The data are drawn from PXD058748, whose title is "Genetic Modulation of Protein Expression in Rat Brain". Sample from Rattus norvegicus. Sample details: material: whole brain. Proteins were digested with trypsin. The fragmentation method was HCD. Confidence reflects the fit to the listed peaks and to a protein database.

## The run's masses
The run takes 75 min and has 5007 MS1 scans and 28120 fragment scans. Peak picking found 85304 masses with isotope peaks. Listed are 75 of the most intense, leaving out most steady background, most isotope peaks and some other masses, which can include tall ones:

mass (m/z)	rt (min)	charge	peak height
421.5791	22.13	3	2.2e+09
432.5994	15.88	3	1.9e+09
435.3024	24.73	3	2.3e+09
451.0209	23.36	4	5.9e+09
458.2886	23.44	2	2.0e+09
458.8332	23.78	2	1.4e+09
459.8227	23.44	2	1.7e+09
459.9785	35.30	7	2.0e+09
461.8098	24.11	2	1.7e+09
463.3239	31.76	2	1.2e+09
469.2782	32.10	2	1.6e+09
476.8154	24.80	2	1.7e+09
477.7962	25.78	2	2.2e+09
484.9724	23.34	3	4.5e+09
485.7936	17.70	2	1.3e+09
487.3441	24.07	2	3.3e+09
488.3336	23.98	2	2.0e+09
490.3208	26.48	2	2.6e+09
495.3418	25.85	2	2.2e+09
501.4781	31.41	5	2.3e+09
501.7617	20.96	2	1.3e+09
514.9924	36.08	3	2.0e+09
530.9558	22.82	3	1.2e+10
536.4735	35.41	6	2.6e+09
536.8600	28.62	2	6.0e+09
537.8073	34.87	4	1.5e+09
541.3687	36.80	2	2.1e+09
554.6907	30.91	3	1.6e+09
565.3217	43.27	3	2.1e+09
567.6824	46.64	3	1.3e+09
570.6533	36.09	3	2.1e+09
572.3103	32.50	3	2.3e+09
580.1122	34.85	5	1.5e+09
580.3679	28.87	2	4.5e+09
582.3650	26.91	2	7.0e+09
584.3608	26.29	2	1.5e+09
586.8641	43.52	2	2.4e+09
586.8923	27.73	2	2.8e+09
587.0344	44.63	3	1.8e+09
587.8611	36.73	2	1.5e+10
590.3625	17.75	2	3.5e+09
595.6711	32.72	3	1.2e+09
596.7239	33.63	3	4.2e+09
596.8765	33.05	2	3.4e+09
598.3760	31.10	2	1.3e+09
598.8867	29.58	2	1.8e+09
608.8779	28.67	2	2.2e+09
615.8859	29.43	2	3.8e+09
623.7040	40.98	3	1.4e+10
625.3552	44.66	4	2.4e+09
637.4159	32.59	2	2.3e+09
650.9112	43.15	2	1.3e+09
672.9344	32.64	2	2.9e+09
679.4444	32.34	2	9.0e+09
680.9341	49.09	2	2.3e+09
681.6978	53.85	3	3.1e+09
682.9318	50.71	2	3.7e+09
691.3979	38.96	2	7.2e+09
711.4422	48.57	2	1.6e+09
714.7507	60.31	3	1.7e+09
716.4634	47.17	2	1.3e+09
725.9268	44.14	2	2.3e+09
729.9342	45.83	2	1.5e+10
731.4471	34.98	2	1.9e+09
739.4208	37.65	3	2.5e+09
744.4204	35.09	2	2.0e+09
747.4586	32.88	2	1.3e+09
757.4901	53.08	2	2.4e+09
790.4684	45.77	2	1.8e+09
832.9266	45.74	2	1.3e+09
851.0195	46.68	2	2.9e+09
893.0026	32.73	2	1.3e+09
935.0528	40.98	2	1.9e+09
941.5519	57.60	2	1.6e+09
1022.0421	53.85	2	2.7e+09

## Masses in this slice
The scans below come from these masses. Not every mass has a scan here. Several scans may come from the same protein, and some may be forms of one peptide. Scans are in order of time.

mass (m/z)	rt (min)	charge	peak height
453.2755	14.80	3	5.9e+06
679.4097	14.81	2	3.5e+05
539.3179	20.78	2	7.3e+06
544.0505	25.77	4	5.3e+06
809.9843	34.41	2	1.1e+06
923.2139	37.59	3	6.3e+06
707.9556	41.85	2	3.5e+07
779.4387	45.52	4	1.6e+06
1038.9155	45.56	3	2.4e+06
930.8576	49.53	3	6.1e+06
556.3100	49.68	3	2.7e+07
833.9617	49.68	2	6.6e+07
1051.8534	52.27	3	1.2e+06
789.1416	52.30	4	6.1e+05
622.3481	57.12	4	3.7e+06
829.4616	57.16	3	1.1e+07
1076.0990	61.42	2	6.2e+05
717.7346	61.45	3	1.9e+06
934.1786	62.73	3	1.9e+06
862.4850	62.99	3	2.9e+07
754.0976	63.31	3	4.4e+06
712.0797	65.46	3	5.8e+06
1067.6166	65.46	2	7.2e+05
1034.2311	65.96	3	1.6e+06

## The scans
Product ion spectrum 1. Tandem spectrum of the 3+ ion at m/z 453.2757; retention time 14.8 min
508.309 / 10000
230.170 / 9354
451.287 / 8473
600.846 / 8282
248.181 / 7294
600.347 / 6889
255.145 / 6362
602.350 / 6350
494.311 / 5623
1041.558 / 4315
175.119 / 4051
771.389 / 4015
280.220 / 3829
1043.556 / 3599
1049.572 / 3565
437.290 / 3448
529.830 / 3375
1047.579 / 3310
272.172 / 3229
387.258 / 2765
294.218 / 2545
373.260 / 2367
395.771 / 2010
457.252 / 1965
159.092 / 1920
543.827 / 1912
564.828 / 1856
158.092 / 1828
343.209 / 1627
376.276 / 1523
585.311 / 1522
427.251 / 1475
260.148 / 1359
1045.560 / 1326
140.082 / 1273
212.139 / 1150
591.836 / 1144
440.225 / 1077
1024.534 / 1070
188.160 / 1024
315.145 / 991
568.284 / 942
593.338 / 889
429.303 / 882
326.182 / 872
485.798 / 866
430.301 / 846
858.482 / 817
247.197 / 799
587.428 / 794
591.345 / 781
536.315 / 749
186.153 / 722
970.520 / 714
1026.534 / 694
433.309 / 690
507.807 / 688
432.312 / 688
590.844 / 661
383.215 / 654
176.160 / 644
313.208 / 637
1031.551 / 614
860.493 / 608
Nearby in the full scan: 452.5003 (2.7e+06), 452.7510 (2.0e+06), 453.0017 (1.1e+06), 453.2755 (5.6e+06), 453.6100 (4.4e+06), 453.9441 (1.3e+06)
Best hit: [TMT6plex]-K[TMT6plex]WQNAPR
Estimated probability: 99%
Peaks accounted for: 508.309 is b4++; 230.170 is tag ion; 451.287 is b3++; 255.145 is y2-NH3; 175.119 is y1; 771.389 is y6; 272.172 is y2; 387.258 is b2++; 294.218 is b1++; 457.252 is y4; 159.092 is immonium W; 543.827 is b5++; 158.092 is y1-NH3; 343.209 is y3; 585.311 is y5; 440.225 is y4-NH3; 568.284 is y5-NH3; 326.182 is y3-NH3; 587.428 is b1

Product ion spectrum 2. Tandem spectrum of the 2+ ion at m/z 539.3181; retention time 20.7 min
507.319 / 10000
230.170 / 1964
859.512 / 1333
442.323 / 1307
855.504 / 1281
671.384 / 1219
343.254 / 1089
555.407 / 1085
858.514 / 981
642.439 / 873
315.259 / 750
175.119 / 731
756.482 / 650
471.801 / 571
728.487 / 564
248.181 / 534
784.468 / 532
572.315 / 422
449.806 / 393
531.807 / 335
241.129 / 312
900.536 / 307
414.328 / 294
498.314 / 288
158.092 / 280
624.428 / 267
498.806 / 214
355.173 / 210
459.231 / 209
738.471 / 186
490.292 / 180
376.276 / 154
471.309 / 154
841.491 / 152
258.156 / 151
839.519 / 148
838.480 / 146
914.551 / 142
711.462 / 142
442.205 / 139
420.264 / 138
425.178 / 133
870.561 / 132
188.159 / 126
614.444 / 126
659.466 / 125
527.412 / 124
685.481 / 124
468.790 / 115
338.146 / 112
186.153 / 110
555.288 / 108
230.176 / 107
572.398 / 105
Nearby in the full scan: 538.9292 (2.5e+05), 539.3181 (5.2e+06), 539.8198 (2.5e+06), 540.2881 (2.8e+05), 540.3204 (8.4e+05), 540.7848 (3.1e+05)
Best hit: [TMT6plex]-IVLSNM[Oxidation]R
Estimated probability: 99%
Peaks accounted for: 507.319 is parent-CH4SO++; 230.170 is tag ion; 442.323 is b2; 671.384 is y6-CH4SO; 343.254 is b1; 555.407 is b3; 642.439 is b4; 315.259 is a1; 175.119 is y1; 756.482 is b5; 728.487 is a5; 572.315 is y5-CH4SO; 414.328 is a2; 158.092 is y1-NH3; 624.428 is b4-H2O; 459.231 is y4-CH4SO; 738.471 is b5-H2O; 258.156 is y2-CH4SO; 839.519 is b6-CH4SO; 614.444 is a4; 527.412 is a3

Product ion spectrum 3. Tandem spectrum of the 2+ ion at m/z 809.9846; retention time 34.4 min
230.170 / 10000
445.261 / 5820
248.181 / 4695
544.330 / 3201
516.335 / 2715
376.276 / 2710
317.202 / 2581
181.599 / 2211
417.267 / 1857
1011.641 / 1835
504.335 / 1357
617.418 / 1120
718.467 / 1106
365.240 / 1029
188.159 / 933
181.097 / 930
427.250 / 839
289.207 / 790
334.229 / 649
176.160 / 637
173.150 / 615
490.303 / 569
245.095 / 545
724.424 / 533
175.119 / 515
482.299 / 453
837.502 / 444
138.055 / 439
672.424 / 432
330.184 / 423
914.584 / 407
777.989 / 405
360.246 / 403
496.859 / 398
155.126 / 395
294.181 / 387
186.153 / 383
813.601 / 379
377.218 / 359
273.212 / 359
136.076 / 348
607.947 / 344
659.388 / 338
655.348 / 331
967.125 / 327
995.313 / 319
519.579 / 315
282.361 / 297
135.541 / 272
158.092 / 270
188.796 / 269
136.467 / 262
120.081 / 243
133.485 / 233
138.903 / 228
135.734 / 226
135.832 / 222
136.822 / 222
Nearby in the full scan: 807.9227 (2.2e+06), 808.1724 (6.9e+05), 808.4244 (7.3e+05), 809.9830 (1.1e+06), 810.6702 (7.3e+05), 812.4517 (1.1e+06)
Best hit: [TMT6plex]-SQVPM[Oxidation]ITLQK[TMT6plex]
Estimated probability: 99%
Peaks accounted for: 230.170 is tag ion; 445.261 is b2; 544.330 is b3; 516.335 is a3; 376.276 is y1; 317.202 is b1; 417.267 is a2; 1011.641 is y7-CH4SO; 504.335 is y2; 617.418 is y3; 718.467 is y4; 427.250 is b2-H2O; 289.207 is a1; 724.424 is b5-CH4SO; 837.502 is b6-CH4SO; 914.584 is y6-CH4SO; 777.989 is parent-CH4SO++

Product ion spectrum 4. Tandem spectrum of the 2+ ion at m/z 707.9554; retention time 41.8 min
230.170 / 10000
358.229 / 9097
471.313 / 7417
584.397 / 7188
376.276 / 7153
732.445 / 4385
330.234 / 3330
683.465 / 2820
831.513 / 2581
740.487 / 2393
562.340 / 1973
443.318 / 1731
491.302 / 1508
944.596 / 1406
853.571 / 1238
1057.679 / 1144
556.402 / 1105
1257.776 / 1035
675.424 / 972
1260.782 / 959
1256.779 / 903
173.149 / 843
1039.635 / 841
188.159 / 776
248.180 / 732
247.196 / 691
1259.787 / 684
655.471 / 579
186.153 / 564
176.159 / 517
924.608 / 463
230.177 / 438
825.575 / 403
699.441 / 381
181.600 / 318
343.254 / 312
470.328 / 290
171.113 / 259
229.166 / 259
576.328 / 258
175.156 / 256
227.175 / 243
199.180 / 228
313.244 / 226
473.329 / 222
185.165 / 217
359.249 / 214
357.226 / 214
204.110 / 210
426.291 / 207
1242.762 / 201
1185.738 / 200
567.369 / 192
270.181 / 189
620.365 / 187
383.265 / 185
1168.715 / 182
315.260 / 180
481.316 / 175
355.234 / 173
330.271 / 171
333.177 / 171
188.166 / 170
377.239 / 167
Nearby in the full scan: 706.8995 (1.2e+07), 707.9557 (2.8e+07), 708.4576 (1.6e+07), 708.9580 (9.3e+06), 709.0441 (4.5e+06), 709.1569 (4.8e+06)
Best hit: [TMT6plex]-QLLVGLADK[TMT6plex]
Estimated probability: 99%
Peaks accounted for: 230.170 is tag ion; 358.229 is b1; 471.313 is b2; 584.397 is b3; 376.276 is y1; 732.445 is y5; 330.234 is a1; 683.465 is b4; 831.513 is y6; 740.487 is b5; 562.340 is y3; 443.318 is a2; 491.302 is y2; 944.596 is y7; 853.571 is b6; 1057.679 is y8; 556.402 is a3; 675.424 is y4; 1039.635 is b8; 655.471 is a4; 924.608 is b7; 825.575 is a6; 699.441 is parent-NH3++; 171.113 is int GL; 227.175 is int LL; 199.180 is int LL-CO; 359.249 is y1-NH3; 567.369 is b3-NH3; 270.181 is int LVG; 383.265 is int LLVG

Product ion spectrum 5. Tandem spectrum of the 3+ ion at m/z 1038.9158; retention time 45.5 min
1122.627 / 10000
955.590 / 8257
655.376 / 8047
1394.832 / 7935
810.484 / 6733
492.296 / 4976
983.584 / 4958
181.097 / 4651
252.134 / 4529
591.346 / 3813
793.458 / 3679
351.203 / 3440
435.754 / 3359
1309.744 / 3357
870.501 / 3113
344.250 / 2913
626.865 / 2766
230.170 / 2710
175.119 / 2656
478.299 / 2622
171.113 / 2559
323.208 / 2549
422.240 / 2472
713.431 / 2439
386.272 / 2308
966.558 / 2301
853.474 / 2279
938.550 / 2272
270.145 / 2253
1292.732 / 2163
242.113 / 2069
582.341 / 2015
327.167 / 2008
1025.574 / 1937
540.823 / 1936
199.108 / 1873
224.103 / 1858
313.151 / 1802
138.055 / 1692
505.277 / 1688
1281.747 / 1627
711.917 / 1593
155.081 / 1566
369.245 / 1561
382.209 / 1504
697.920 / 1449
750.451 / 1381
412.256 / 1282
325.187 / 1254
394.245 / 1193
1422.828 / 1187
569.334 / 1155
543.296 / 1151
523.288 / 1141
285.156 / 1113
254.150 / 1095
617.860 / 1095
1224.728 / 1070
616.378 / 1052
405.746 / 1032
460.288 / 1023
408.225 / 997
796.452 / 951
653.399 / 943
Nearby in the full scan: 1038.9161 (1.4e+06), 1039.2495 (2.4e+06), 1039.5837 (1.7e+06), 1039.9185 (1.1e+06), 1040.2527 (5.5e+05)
Best hit: [TMT6plex]-RPASTAGLPTAGLPTAMGLPSGAPPGVATIR
Estimated probability: 99%
Peaks accounted for: 1122.627 is y12; 955.590 is a8; 655.376 is b12++; 1394.832 is a13; 810.484 is y8; 492.296 is b8++; 983.584 is b8; 181.097 is int PT-H2O; 252.134 is int PPG; 591.346 is b10++; 793.458 is y8-NH3; 351.203 is int PPGV; 435.754 is b7++; 1309.744 is b12; 870.501 is b7; 626.865 is b11++; 230.170 is tag ion; 175.119 is y1; 171.113 is int GL; 422.240 is int PPGVA; 713.431 is y7; 386.272 is b1; 966.558 is b8-NH3; 853.474 is b7-NH3; 938.550 is y10; 270.145 is int PTA; 1292.732 is y14; 242.113 is int PSG; 582.341 is b10-H2O++; 327.167 is int PTAG; 1025.574 is y11; 540.823 is b9++; 199.108 is int PT; 224.103 is int PSG-H2O; 313.151 is int PSGA; 1281.747 is a12; 711.917 is b13++; 155.081 is int PG; 325.187 is int PGVA; 1422.828 is b13; 523.288 is int PPGVAT; 254.150 is int PGV; 617.860 is b11-H2O++; 616.378 is y6; 405.746 is y8++; 460.288 is y4; 796.452 is b6-NH3

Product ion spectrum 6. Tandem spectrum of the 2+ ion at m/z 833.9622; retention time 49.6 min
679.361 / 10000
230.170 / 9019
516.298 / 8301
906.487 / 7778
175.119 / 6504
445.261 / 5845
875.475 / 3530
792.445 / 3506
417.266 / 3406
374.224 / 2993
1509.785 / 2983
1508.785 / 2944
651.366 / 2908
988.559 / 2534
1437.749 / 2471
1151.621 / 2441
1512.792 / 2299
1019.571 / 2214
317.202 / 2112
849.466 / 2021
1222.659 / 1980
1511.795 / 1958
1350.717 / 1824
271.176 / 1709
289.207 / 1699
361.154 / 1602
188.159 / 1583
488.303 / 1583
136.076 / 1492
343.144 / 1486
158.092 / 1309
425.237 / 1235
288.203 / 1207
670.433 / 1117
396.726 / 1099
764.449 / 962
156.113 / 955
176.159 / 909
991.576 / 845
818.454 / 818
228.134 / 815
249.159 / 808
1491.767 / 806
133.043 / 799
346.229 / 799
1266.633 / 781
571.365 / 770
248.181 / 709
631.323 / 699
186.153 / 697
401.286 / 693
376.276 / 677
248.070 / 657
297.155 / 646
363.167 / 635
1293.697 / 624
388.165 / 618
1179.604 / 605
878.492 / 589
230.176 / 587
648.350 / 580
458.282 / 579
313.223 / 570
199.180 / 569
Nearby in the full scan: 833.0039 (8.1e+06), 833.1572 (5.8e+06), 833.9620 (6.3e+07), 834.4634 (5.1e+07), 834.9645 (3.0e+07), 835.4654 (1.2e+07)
Best hit: [TMT6plex]-SGAAYIGGIC[Carbamidomethyl]SLLR
Estimated probability: 99%
Peaks accounted for: 679.361 is b5; 230.170 is tag ion; 516.298 is b4; 906.487 is b8; 175.119 is y1; 445.261 is b3; 875.475 is y8; 792.445 is b6; 417.266 is a3; 374.224 is b2; 651.366 is a5; 988.559 is y9; 1151.621 is y10; 1019.571 is b9; 317.202 is b1; 849.466 is b7; 1222.659 is y11; 1350.717 is y13; 271.176 is y2-NH3; 289.207 is a1; 361.154 is int IC[Carbamidomethyl]S; 488.303 is a4; 136.076 is immonium Y; 343.144 is int IC[Carbamidomethyl]S-H2O; 158.092 is y1-NH3; 288.203 is y2; 764.449 is a6; 991.576 is a9; 818.454 is y7; 228.134 is int IGG; 133.043 is immonium C(cam); 346.229 is a2; 1266.633 is b11; 631.323 is y5-NH3; 401.286 is y3; 248.070 is int C[Carbamidomethyl]S; 363.167 is int GAAY; 1293.697 is y12; 388.165 is int GGIC[Carbamidomethyl]; 1179.604 is b10; 878.492 is a8; 648.350 is y5

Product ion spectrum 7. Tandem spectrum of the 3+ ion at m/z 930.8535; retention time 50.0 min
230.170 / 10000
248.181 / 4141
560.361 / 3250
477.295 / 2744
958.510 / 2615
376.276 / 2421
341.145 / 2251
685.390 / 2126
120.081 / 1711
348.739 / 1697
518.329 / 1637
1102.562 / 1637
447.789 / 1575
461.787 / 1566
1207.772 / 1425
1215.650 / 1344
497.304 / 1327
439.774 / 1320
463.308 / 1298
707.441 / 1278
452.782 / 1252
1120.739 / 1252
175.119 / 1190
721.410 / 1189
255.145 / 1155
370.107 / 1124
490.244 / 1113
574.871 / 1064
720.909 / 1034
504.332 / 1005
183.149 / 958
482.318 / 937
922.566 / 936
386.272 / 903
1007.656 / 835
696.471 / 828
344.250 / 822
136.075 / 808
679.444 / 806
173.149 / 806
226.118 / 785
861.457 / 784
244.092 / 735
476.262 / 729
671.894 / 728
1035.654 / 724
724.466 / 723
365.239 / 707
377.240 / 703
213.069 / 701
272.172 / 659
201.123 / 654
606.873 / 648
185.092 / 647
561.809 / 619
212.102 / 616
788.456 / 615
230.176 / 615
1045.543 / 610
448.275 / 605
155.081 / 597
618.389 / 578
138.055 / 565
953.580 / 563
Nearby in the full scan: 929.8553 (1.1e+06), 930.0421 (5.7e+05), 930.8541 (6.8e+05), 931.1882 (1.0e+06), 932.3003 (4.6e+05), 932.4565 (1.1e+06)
Best hit: [TMT6plex]-RQPIPTLLSPQDLGSPGGSALGFPR
Estimated probability: 99%
Peaks accounted for: 230.170 is tag ion; 958.510 is y10; 341.145 is int PQD; 120.081 is immonium F; 518.329 is b7++; 1102.562 is y12; 461.787 is b6++; 1215.650 is y13; 497.304 is b2-NH3; 707.441 is b4-NH3; 452.782 is b6-H2O++; 175.119 is y1; 255.145 is y2-NH3; 574.871 is b8++; 922.566 is b6; 386.272 is b1; 1007.656 is a7; 696.471 is a4; 861.457 is y9; 476.262 is y4; 1035.654 is b7; 724.466 is b4; 272.172 is y2; 212.102 is int PGG; 788.456 is b12++; 1045.543 is y11; 618.389 is b9++

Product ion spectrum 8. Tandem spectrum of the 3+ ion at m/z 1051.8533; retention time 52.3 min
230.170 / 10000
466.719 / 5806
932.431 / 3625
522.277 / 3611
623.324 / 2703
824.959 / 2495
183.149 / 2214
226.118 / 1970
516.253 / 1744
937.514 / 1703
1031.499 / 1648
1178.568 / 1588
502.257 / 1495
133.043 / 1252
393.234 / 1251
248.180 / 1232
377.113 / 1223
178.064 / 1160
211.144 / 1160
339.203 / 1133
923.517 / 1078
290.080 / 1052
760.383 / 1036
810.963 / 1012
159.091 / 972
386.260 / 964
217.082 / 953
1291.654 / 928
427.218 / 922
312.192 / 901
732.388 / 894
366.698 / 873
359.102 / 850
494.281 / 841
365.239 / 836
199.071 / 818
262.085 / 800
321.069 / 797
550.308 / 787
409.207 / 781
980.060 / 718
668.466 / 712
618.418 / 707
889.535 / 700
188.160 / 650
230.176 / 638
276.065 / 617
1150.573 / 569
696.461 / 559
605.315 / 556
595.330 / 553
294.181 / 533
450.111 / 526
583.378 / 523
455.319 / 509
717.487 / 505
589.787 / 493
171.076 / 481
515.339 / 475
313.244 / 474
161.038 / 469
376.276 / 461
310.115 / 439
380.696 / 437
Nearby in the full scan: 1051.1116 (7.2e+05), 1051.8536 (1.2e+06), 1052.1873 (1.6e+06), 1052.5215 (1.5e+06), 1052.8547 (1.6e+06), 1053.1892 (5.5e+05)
Best hit: [TMT6plex]-YETHGDVFIK[TMT6plex]PQLWPLTDC[Carbamidomethyl]C[Carbamidomethyl]ES
Estimated probability: 99%
Peaks accounted for: 230.170 is tag ion; 466.719 is b6++; 932.431 is b6; 522.277 is b2; 623.324 is b3; 824.959 is b10++; 183.149 is int PL-CO; 226.118 is int PQ; 516.253 is b7++; 937.514 is b12++; 1031.499 is b7; 1178.568 is b8; 133.043 is immonium C(cam); 393.234 is b1; 377.113 is y3-H2O; 211.144 is int PL; 339.203 is int PQL; 290.080 is int C[Carbamidomethyl]E; 760.383 is b4; 159.091 is immonium W; 217.082 is y2-H2O; 1291.654 is b9; 427.218 is int PLTD; 312.192 is int PLT; 732.388 is a4; 494.281 is a2; 365.239 is a1; 262.085 is int C[Carbamidomethyl]E-CO; 321.069 is int C[Carbamidomethyl]C[Carbamidomethyl]; 409.207 is b5++; 618.418 is int FIK[TMT6plex]; 276.065 is int DC[Carbamidomethyl]; 1150.573 is a8; 696.461 is int IK[TMT6plex]PQ; 605.315 is b3-H2O; 595.330 is a3; 294.181 is int PLT-H2O; 450.111 is int C[Carbamidomethyl]C[Carbamidomethyl]E; 583.378 is int K[TMT6plex]PQ; 455.319 is int K[TMT6plex]P; 717.487 is int VFIK[TMT6plex]; 589.787 is b8++; 310.115 is int HGD; 380.696 is b4++

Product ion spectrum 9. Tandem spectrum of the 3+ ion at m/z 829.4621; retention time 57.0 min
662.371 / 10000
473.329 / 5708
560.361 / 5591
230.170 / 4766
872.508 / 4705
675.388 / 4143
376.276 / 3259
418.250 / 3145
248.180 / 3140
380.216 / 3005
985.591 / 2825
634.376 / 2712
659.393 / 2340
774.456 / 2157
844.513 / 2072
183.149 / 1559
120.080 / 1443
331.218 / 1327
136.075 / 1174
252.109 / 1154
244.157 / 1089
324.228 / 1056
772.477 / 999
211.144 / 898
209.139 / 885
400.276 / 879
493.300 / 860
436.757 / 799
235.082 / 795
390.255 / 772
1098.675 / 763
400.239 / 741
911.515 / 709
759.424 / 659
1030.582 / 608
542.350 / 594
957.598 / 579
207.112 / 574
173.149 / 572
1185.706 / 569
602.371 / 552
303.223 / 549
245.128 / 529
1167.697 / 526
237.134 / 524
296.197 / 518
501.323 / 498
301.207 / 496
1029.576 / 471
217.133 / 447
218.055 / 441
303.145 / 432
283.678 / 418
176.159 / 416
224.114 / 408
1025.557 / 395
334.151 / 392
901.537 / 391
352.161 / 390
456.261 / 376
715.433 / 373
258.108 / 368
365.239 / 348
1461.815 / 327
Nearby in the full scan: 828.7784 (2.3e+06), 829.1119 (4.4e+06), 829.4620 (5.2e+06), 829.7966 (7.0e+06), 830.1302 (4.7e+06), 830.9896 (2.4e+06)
Best hit: [TMT6plex]-TSPFPILLSFENHVDSPK[TMT6plex]
Estimated probability: 99%
Peaks accounted for: 662.371 is b4; 473.329 is y2; 560.361 is y3; 230.170 is tag ion; 872.508 is b6; 675.388 is y4; 376.276 is y1; 418.250 is b2; 985.591 is b7; 634.376 is a4; 774.456 is y5; 844.513 is a6; 183.149 is int PI-CO; 120.080 is immonium F; 331.218 is b1; 252.109 is int NH; 324.228 is int PIL; 211.144 is int PI; 209.139 is int HV-CO; 390.255 is a2; 1098.675 is b8; 400.239 is b2-H2O; 911.515 is y6; 759.424 is b5; 542.350 is y3-H2O; 957.598 is a7; 1185.706 is b9; 303.223 is a1; 245.128 is int PF; 1167.697 is b9-H2O; 237.134 is int HV; 217.133 is int PF-CO; 224.114 is int NH-CO; 1025.557 is y7; 352.161 is int HVD; 456.261 is y6++; 1461.815 is b11

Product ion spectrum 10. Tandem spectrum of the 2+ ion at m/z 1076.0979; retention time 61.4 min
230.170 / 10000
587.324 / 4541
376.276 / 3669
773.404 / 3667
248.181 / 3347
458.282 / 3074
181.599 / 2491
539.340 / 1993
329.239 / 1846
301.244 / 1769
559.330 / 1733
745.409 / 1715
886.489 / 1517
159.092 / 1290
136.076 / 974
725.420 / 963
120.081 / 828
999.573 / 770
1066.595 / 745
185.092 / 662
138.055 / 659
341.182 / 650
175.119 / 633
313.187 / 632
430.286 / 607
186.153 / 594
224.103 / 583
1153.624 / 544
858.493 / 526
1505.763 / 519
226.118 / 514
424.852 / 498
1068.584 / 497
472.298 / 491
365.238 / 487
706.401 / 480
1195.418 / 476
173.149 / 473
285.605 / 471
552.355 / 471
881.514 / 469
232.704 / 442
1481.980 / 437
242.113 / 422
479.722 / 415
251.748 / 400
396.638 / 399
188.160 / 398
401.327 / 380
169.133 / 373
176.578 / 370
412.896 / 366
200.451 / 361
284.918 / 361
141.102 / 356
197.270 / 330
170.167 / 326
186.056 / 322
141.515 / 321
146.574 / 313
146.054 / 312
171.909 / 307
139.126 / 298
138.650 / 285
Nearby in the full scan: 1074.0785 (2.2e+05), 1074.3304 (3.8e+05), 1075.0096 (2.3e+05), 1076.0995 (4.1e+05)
Best hit: [TMT6plex]-VEEWLLSPSGVWYK[TMT6plex]
Estimated probability: 99%
Peaks accounted for: 230.170 is tag ion; 587.324 is b3; 376.276 is y1; 773.404 is b4; 458.282 is b2; 539.340 is y2; 329.239 is b1; 301.244 is a1; 559.330 is a3; 745.409 is a4; 886.489 is b5; 159.092 is immonium W; 136.076 is immonium Y; 725.420 is y3; 999.573 is b6; 185.092 is int SP; 341.182 is int PSGV; 430.286 is a2; 224.103 is int PSG-H2O; 858.493 is a5; 881.514 is y5; 242.113 is int PSG

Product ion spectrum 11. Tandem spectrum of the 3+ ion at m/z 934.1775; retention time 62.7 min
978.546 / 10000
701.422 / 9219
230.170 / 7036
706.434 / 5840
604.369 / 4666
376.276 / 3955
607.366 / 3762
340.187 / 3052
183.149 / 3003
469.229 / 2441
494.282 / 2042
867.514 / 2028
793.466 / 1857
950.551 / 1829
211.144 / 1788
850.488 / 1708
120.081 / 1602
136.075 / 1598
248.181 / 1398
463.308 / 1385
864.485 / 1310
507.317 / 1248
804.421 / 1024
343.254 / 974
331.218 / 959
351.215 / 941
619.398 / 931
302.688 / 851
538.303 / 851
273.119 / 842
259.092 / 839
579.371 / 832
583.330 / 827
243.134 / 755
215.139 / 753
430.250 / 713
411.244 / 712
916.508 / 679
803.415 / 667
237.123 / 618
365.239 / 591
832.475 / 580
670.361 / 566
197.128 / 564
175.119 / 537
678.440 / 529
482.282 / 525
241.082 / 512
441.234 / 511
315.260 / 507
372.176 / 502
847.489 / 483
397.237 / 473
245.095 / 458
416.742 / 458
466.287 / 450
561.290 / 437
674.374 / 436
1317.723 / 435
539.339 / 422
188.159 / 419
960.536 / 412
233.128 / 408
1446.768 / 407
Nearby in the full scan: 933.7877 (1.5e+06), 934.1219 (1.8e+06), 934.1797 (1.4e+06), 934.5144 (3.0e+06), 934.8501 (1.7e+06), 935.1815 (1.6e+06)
Best hit: [TMT6plex]-TYLVSGQPLEEIITYYPPMK[TMT6plex]
Estimated probability: 99%
Peaks accounted for: 978.546 is b7; 701.422 is y4; 230.170 is tag ion; 706.434 is b4; 604.369 is y3; 376.276 is y1; 607.366 is b3; 340.187 is int PLE; 183.149 is int PL-CO; 469.229 is int PLEE; 494.282 is b2; 793.466 is b5; 950.551 is a7; 211.144 is int PL; 850.488 is b6; 136.075 is immonium Y; 864.485 is y5; 507.317 is y2; 331.218 is b1; 351.215 is y4++; 302.688 is y3++; 273.119 is int SGQ; 259.092 is int EE; 579.371 is a3; 243.134 is int LE; 215.139 is int IT; 832.475 is b6-H2O; 197.128 is int IT-H2O; 678.440 is a4; 241.082 is int EE-H2O; 372.176 is int LEE; 466.287 is a2; 1317.723 is b10; 960.536 is b7-H2O; 1446.768 is b11

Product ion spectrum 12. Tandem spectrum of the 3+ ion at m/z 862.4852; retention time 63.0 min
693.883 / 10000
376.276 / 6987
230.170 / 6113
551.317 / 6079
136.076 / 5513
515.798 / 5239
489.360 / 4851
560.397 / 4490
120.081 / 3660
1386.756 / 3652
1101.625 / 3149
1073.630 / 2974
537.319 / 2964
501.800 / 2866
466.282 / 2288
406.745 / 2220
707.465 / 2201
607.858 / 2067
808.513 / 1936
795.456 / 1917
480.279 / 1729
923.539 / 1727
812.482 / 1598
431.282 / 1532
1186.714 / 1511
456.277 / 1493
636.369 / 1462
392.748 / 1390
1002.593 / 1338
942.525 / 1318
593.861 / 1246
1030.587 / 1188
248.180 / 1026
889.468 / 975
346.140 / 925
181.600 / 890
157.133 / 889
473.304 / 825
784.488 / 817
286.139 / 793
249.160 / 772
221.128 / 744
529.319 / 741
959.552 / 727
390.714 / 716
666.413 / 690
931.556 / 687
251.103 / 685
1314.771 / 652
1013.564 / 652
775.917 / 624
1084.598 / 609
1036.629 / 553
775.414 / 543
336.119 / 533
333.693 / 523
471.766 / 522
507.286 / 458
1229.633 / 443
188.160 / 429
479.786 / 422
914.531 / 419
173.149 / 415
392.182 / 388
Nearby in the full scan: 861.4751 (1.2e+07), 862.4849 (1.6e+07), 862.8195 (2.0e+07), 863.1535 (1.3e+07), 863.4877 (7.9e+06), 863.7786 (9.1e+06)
Best hit: [TMT6plex]-SRPLEFAAIGDYLDTFALK[TMT6plex]
Estimated probability: 99%
Peaks accounted for: 693.883 is b11++; 376.276 is y1; 230.170 is tag ion; 551.317 is b8++; 136.076 is immonium Y; 515.798 is b7++; 489.360 is y2; 560.397 is y3; 120.081 is immonium F; 1386.756 is b11; 1101.625 is b8; 1073.630 is a8; 406.745 is b5++; 707.465 is y4; 607.858 is b9++; 808.513 is y5; 795.456 is b5-NH3; 480.279 is b6++; 923.539 is y6; 812.482 is b5; 456.277 is b2-NH3; 636.369 is b10++; 1002.593 is a7; 942.525 is b6-NH3; 1030.587 is b7; 889.468 is b14++; 473.304 is b2; 784.488 is a5; 286.139 is int IGD; 959.552 is b6; 666.413 is b4-NH3; 931.556 is a6; 1013.564 is b7-NH3; 775.917 is b12++ 13C; 1084.598 is b8-NH3; 1036.629 is y7; 775.414 is b12++; 336.119 is int GDY; 471.766 is b6-NH3++; 507.286 is b7-NH3++; 392.182 is int DYL

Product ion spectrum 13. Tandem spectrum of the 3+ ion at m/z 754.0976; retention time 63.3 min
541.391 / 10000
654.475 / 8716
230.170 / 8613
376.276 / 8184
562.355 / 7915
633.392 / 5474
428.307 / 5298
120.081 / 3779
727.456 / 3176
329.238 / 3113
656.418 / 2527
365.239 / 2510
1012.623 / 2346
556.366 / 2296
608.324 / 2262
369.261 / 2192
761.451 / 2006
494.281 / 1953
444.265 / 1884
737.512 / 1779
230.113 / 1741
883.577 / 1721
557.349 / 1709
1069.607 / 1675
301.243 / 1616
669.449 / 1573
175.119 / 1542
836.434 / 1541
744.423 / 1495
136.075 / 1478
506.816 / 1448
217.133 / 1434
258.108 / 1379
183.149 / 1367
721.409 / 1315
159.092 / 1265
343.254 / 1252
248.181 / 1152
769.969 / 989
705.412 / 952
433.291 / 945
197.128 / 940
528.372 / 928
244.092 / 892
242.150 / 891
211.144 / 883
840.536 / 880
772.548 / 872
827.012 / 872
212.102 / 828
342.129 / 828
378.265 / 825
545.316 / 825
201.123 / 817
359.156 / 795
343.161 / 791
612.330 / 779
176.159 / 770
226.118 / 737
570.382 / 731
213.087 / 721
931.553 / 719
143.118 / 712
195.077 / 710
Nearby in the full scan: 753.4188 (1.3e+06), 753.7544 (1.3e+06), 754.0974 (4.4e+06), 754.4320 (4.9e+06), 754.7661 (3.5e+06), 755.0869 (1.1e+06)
Best hit: [TMT6plex]-VVLLTQEMDAGLQAWK[TMT6plex]
Estimated probability: 99%
Peaks accounted for: 541.391 is b3; 654.475 is b4; 230.170 is tag ion; 376.276 is y1; 562.355 is y2; 633.392 is y3; 428.307 is b2; 329.238 is b1; 1012.623 is b7; 761.451 is y4; 737.512 is b5-H2O; 230.113 is int TQ; 883.577 is b6; 301.243 is a1; 744.423 is y4-NH3; 258.108 is int QE; 159.092 is immonium W; 244.092 is int DAG; 242.150 is int LQ; 212.102 is int TQ-H2O; 359.156 is int TQE; 931.553 is y6

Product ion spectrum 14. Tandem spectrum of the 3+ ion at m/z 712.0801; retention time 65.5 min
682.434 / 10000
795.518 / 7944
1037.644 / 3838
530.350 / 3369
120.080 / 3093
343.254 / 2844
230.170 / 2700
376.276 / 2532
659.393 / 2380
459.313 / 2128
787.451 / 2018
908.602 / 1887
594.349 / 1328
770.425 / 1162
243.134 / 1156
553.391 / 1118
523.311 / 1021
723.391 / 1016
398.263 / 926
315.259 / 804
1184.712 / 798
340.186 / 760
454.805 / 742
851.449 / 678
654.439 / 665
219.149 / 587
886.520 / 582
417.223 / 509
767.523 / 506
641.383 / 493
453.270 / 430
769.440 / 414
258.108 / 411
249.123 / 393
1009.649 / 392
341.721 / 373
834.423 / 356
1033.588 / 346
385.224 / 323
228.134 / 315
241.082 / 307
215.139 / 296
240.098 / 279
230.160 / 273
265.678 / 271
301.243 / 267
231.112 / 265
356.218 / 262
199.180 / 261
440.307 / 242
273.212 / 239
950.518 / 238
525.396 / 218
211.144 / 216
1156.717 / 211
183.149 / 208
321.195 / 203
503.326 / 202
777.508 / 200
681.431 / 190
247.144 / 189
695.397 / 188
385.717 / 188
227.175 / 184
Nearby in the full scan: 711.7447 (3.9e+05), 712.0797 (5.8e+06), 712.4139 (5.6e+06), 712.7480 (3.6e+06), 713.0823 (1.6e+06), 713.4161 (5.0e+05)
Best hit: [TMT6plex]-LPLEILEFVQEAM[Oxidation]K[TMT6plex]
Estimated probability: 99%
Peaks accounted for: 682.434 is b4; 795.518 is b5; 1037.644 is b7; 530.350 is y3-CH4SO; 120.080 is immonium F; 343.254 is b1; 230.170 is tag ion; 376.276 is y1; 659.393 is y4-CH4SO; 459.313 is y2-CH4SO; 787.451 is y5-CH4SO; 908.602 is b6; 594.349 is y3; 243.134 is int LE; 553.391 is b3; 523.311 is y2; 723.391 is y4; 315.259 is a1; 1184.712 is b8; 340.186 is int PLE; 851.449 is y5; 654.439 is a4; 219.149 is int FV-CO; 886.520 is y6-CH4SO; 417.223 is y5-H2O++; 767.523 is a5; 453.270 is int PLEI; 258.108 is int QE; 1009.649 is a7; 834.423 is y5-NH3; 1033.588 is y7-CH4SO; 228.134 is int VQ; 215.139 is int LE-CO; 240.098 is int QE-H2O; 356.218 is int LEI; 199.180 is int IL-CO; 440.307 is b2; 950.518 is y6; 525.396 is a3; 211.144 is int PL; 1156.717 is a8; 183.149 is int PL-CO; 777.508 is b5-H2O; 247.144 is int FV; 695.397 is int PLEILE; 227.175 is int IL

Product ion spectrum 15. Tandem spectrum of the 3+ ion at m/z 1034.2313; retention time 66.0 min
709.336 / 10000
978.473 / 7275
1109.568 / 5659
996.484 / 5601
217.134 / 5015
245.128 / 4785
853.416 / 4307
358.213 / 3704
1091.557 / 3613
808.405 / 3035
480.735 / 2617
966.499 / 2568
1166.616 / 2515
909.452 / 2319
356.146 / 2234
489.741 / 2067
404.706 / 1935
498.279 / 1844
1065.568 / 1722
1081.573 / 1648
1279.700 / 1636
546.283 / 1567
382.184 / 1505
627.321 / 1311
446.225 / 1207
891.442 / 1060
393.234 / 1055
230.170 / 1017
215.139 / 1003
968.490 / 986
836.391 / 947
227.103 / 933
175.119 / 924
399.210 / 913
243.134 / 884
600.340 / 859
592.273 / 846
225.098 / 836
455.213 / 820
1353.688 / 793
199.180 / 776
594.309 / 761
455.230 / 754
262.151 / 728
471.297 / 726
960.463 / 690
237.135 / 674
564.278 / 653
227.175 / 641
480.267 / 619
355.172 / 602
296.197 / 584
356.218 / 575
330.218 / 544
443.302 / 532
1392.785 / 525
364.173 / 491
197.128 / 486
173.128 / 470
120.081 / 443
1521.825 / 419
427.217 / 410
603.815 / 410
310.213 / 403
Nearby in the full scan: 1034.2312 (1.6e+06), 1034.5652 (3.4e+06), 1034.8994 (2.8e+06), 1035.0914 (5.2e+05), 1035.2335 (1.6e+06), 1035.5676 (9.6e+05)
Best hit: [TMT6plex]-YSNDVTSLPFLLEILTVLPEEVHSR
Estimated probability: 99%
Peaks accounted for: 709.336 is b4; 978.473 is b7-H2O; 1109.568 is b8; 996.484 is b7; 217.134 is int PF-CO; 245.128 is int PF; 853.416 is y7; 358.213 is int LPF; 1091.557 is b8-H2O; 808.405 is b5; 966.499 is y8; 1166.616 is y10; 909.452 is b6; 356.146 is int PEE; 498.279 is y4; 1065.568 is y9; 1081.573 is a8; 1279.700 is y11; 382.184 is y3-NH3; 627.321 is y5; 891.442 is b6-H2O; 393.234 is b1; 230.170 is tag ion; 215.139 is int LT; 968.490 is a7; 836.391 is y7-NH3; 227.103 is int PE; 175.119 is y1; 399.210 is y3; 243.134 is int LE; 600.340 is int PFLLE; 592.273 is int PEEVH; 225.098 is int HS; 455.213 is int PEEV; 1353.688 is b10; 199.180 is int LL-CO; 594.309 is b3; 262.151 is y2; 471.297 is int LPFL; 237.135 is int VH; 227.175 is int LL; 480.267 is b2; 356.218 is int LLE; 1392.785 is y12; 197.128 is int LT-H2O; 120.081 is immonium F; 1521.825 is y13; 310.213 is int VLP

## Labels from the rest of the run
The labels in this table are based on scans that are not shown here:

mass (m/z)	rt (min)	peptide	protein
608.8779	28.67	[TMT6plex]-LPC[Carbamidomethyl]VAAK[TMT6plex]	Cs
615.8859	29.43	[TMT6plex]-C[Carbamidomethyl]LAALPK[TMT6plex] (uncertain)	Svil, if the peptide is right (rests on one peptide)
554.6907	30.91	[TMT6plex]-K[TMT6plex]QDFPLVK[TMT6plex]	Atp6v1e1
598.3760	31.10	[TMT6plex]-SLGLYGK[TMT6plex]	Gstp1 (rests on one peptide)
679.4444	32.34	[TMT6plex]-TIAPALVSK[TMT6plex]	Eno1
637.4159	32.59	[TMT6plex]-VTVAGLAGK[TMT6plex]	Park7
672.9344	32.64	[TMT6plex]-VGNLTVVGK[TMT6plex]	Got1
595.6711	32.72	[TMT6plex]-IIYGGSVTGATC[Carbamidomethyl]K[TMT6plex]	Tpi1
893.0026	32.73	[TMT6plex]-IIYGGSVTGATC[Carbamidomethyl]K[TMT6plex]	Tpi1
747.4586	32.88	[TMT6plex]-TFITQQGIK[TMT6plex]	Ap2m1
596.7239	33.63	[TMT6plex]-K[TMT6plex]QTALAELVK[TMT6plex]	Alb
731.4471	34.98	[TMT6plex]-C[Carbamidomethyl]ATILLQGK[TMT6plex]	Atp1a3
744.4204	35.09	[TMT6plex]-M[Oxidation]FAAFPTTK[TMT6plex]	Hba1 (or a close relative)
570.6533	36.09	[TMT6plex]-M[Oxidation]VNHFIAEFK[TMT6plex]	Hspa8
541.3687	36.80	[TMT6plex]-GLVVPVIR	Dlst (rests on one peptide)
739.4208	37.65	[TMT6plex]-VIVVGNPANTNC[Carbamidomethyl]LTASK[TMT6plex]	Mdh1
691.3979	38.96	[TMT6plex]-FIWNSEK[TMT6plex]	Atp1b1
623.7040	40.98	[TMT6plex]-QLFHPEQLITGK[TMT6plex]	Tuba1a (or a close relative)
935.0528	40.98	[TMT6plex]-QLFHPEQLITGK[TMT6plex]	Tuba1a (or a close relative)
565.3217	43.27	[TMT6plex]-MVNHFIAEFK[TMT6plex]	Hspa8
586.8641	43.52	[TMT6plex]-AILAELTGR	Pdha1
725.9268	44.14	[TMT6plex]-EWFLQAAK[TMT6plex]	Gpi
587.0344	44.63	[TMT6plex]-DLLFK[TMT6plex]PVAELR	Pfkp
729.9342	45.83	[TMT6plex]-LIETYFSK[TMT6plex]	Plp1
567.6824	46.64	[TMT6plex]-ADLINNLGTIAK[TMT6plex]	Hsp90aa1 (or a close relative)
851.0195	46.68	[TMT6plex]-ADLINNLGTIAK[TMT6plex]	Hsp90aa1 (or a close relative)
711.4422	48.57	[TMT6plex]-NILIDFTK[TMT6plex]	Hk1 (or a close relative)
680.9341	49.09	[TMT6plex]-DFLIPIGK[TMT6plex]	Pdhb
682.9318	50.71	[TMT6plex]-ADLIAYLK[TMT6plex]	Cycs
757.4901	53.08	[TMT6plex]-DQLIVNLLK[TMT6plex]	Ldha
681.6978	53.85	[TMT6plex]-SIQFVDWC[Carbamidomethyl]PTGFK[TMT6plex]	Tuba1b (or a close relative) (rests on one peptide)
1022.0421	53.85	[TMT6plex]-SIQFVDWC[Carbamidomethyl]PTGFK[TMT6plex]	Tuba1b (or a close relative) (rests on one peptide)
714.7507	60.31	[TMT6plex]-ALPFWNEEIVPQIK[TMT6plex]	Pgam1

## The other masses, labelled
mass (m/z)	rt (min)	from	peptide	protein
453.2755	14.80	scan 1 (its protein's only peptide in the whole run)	[TMT6plex]-K[TMT6plex]WQNAPR	Nup58 (rests on one peptide)
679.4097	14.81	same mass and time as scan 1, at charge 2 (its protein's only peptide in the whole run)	[TMT6plex]-K[TMT6plex]WQNAPR	Nup58 (rests on one peptide)
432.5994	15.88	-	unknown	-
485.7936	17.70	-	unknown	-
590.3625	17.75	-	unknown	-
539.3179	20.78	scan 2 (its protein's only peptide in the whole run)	[TMT6plex]-IVLSNM[Oxidation]R	Iqsec1 (rests on one peptide)
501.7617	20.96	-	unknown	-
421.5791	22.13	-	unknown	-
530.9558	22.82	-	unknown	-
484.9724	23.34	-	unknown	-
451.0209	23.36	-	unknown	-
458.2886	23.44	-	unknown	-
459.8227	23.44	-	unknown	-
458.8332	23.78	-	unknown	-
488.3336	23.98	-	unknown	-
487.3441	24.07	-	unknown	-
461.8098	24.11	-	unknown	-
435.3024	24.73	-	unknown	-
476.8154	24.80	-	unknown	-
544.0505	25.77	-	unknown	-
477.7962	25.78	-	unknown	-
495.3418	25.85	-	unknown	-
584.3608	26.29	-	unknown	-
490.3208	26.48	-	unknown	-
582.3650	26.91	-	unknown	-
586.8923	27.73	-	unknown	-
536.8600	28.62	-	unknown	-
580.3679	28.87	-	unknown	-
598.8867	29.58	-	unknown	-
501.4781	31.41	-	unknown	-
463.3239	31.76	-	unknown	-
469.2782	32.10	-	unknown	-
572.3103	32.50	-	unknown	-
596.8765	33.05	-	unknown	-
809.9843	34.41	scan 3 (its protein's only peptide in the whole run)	[TMT6plex]-SQVPM[Oxidation]ITLQK[TMT6plex]	Traf3 (rests on one peptide)
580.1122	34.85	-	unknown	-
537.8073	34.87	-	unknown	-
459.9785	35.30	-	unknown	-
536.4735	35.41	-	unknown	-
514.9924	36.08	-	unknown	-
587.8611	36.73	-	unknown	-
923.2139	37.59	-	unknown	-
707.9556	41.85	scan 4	[TMT6plex]-QLLVGLADK[TMT6plex]	Snx30
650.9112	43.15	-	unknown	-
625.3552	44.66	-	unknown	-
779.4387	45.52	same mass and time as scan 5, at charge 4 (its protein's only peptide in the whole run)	[TMT6plex]-RPASTAGLPTAGLPTAMGLPSGAPPGVATIR	Mtss2 (rests on one peptide)
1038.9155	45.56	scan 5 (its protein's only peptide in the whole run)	[TMT6plex]-RPASTAGLPTAGLPTAMGLPSGAPPGVATIR	Mtss2 (rests on one peptide)
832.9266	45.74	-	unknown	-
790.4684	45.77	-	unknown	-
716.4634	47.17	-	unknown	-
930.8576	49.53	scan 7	[TMT6plex]-RQPIPTLLSPQDLGSPGGSALGFPR	Srcin1
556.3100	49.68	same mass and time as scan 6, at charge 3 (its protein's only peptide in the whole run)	[TMT6plex]-SGAAYIGGIC[Carbamidomethyl]SLLR	Adam22 (rests on one peptide)
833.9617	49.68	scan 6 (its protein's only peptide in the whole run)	[TMT6plex]-SGAAYIGGIC[Carbamidomethyl]SLLR	Adam22 (rests on one peptide)
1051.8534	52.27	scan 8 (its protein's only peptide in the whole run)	[TMT6plex]-YETHGDVFIK[TMT6plex]PQLWPLTDC[Carbamidomethyl]C[Carbamidomethyl]ES	Crp (rests on one peptide)
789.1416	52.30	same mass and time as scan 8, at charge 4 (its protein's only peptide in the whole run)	[TMT6plex]-YETHGDVFIK[TMT6plex]PQLWPLTDC[Carbamidomethyl]C[Carbamidomethyl]ES	Crp (rests on one peptide)
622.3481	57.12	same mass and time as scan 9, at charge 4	[TMT6plex]-TSPFPILLSFENHVDSPK[TMT6plex]	Plcb1
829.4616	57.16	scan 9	[TMT6plex]-TSPFPILLSFENHVDSPK[TMT6plex]	Plcb1
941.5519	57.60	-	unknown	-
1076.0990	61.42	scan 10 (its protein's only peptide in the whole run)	[TMT6plex]-VEEWLLSPSGVWYK[TMT6plex]	Igsf3 (rests on one peptide)
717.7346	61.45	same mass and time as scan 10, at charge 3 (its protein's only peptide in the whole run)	[TMT6plex]-VEEWLLSPSGVWYK[TMT6plex]	Igsf3 (rests on one peptide)
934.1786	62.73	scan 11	[TMT6plex]-TYLVSGQPLEEIITYYPPMK[TMT6plex]	Ptges2
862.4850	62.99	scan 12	[TMT6plex]-SRPLEFAAIGDYLDTFALK[TMT6plex]	Snx30
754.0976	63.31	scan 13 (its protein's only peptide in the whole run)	[TMT6plex]-VVLLTQEMDAGLQAWK[TMT6plex]	Mrpl52 (rests on one peptide)
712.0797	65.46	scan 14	[TMT6plex]-LPLEILEFVQEAM[Oxidation]K[TMT6plex]	Plcb1
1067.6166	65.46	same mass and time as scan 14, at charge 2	[TMT6plex]-LPLEILEFVQEAM[Oxidation]K[TMT6plex]	Plcb1
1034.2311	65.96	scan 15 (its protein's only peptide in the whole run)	[TMT6plex]-YSNDVTSLPFLLEILTVLPEEVHSR	Tnpo3 (rests on one peptide)

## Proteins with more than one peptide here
- Scans 4 and 12: 2 peptides of Sorting nexin-30 (Snx30, A0A0G2JUF2). These scans cover residues 237-255 and 403-411 of its 470 residues.
- Scans 9 and 14: 2 peptides of 1-phosphatidylinositol 4,5-bisphosphate phosphodiesterase beta-1 (Plcb1, P10687). These scans cover residues 402-419 and 1157-1170 of its 1216 residues.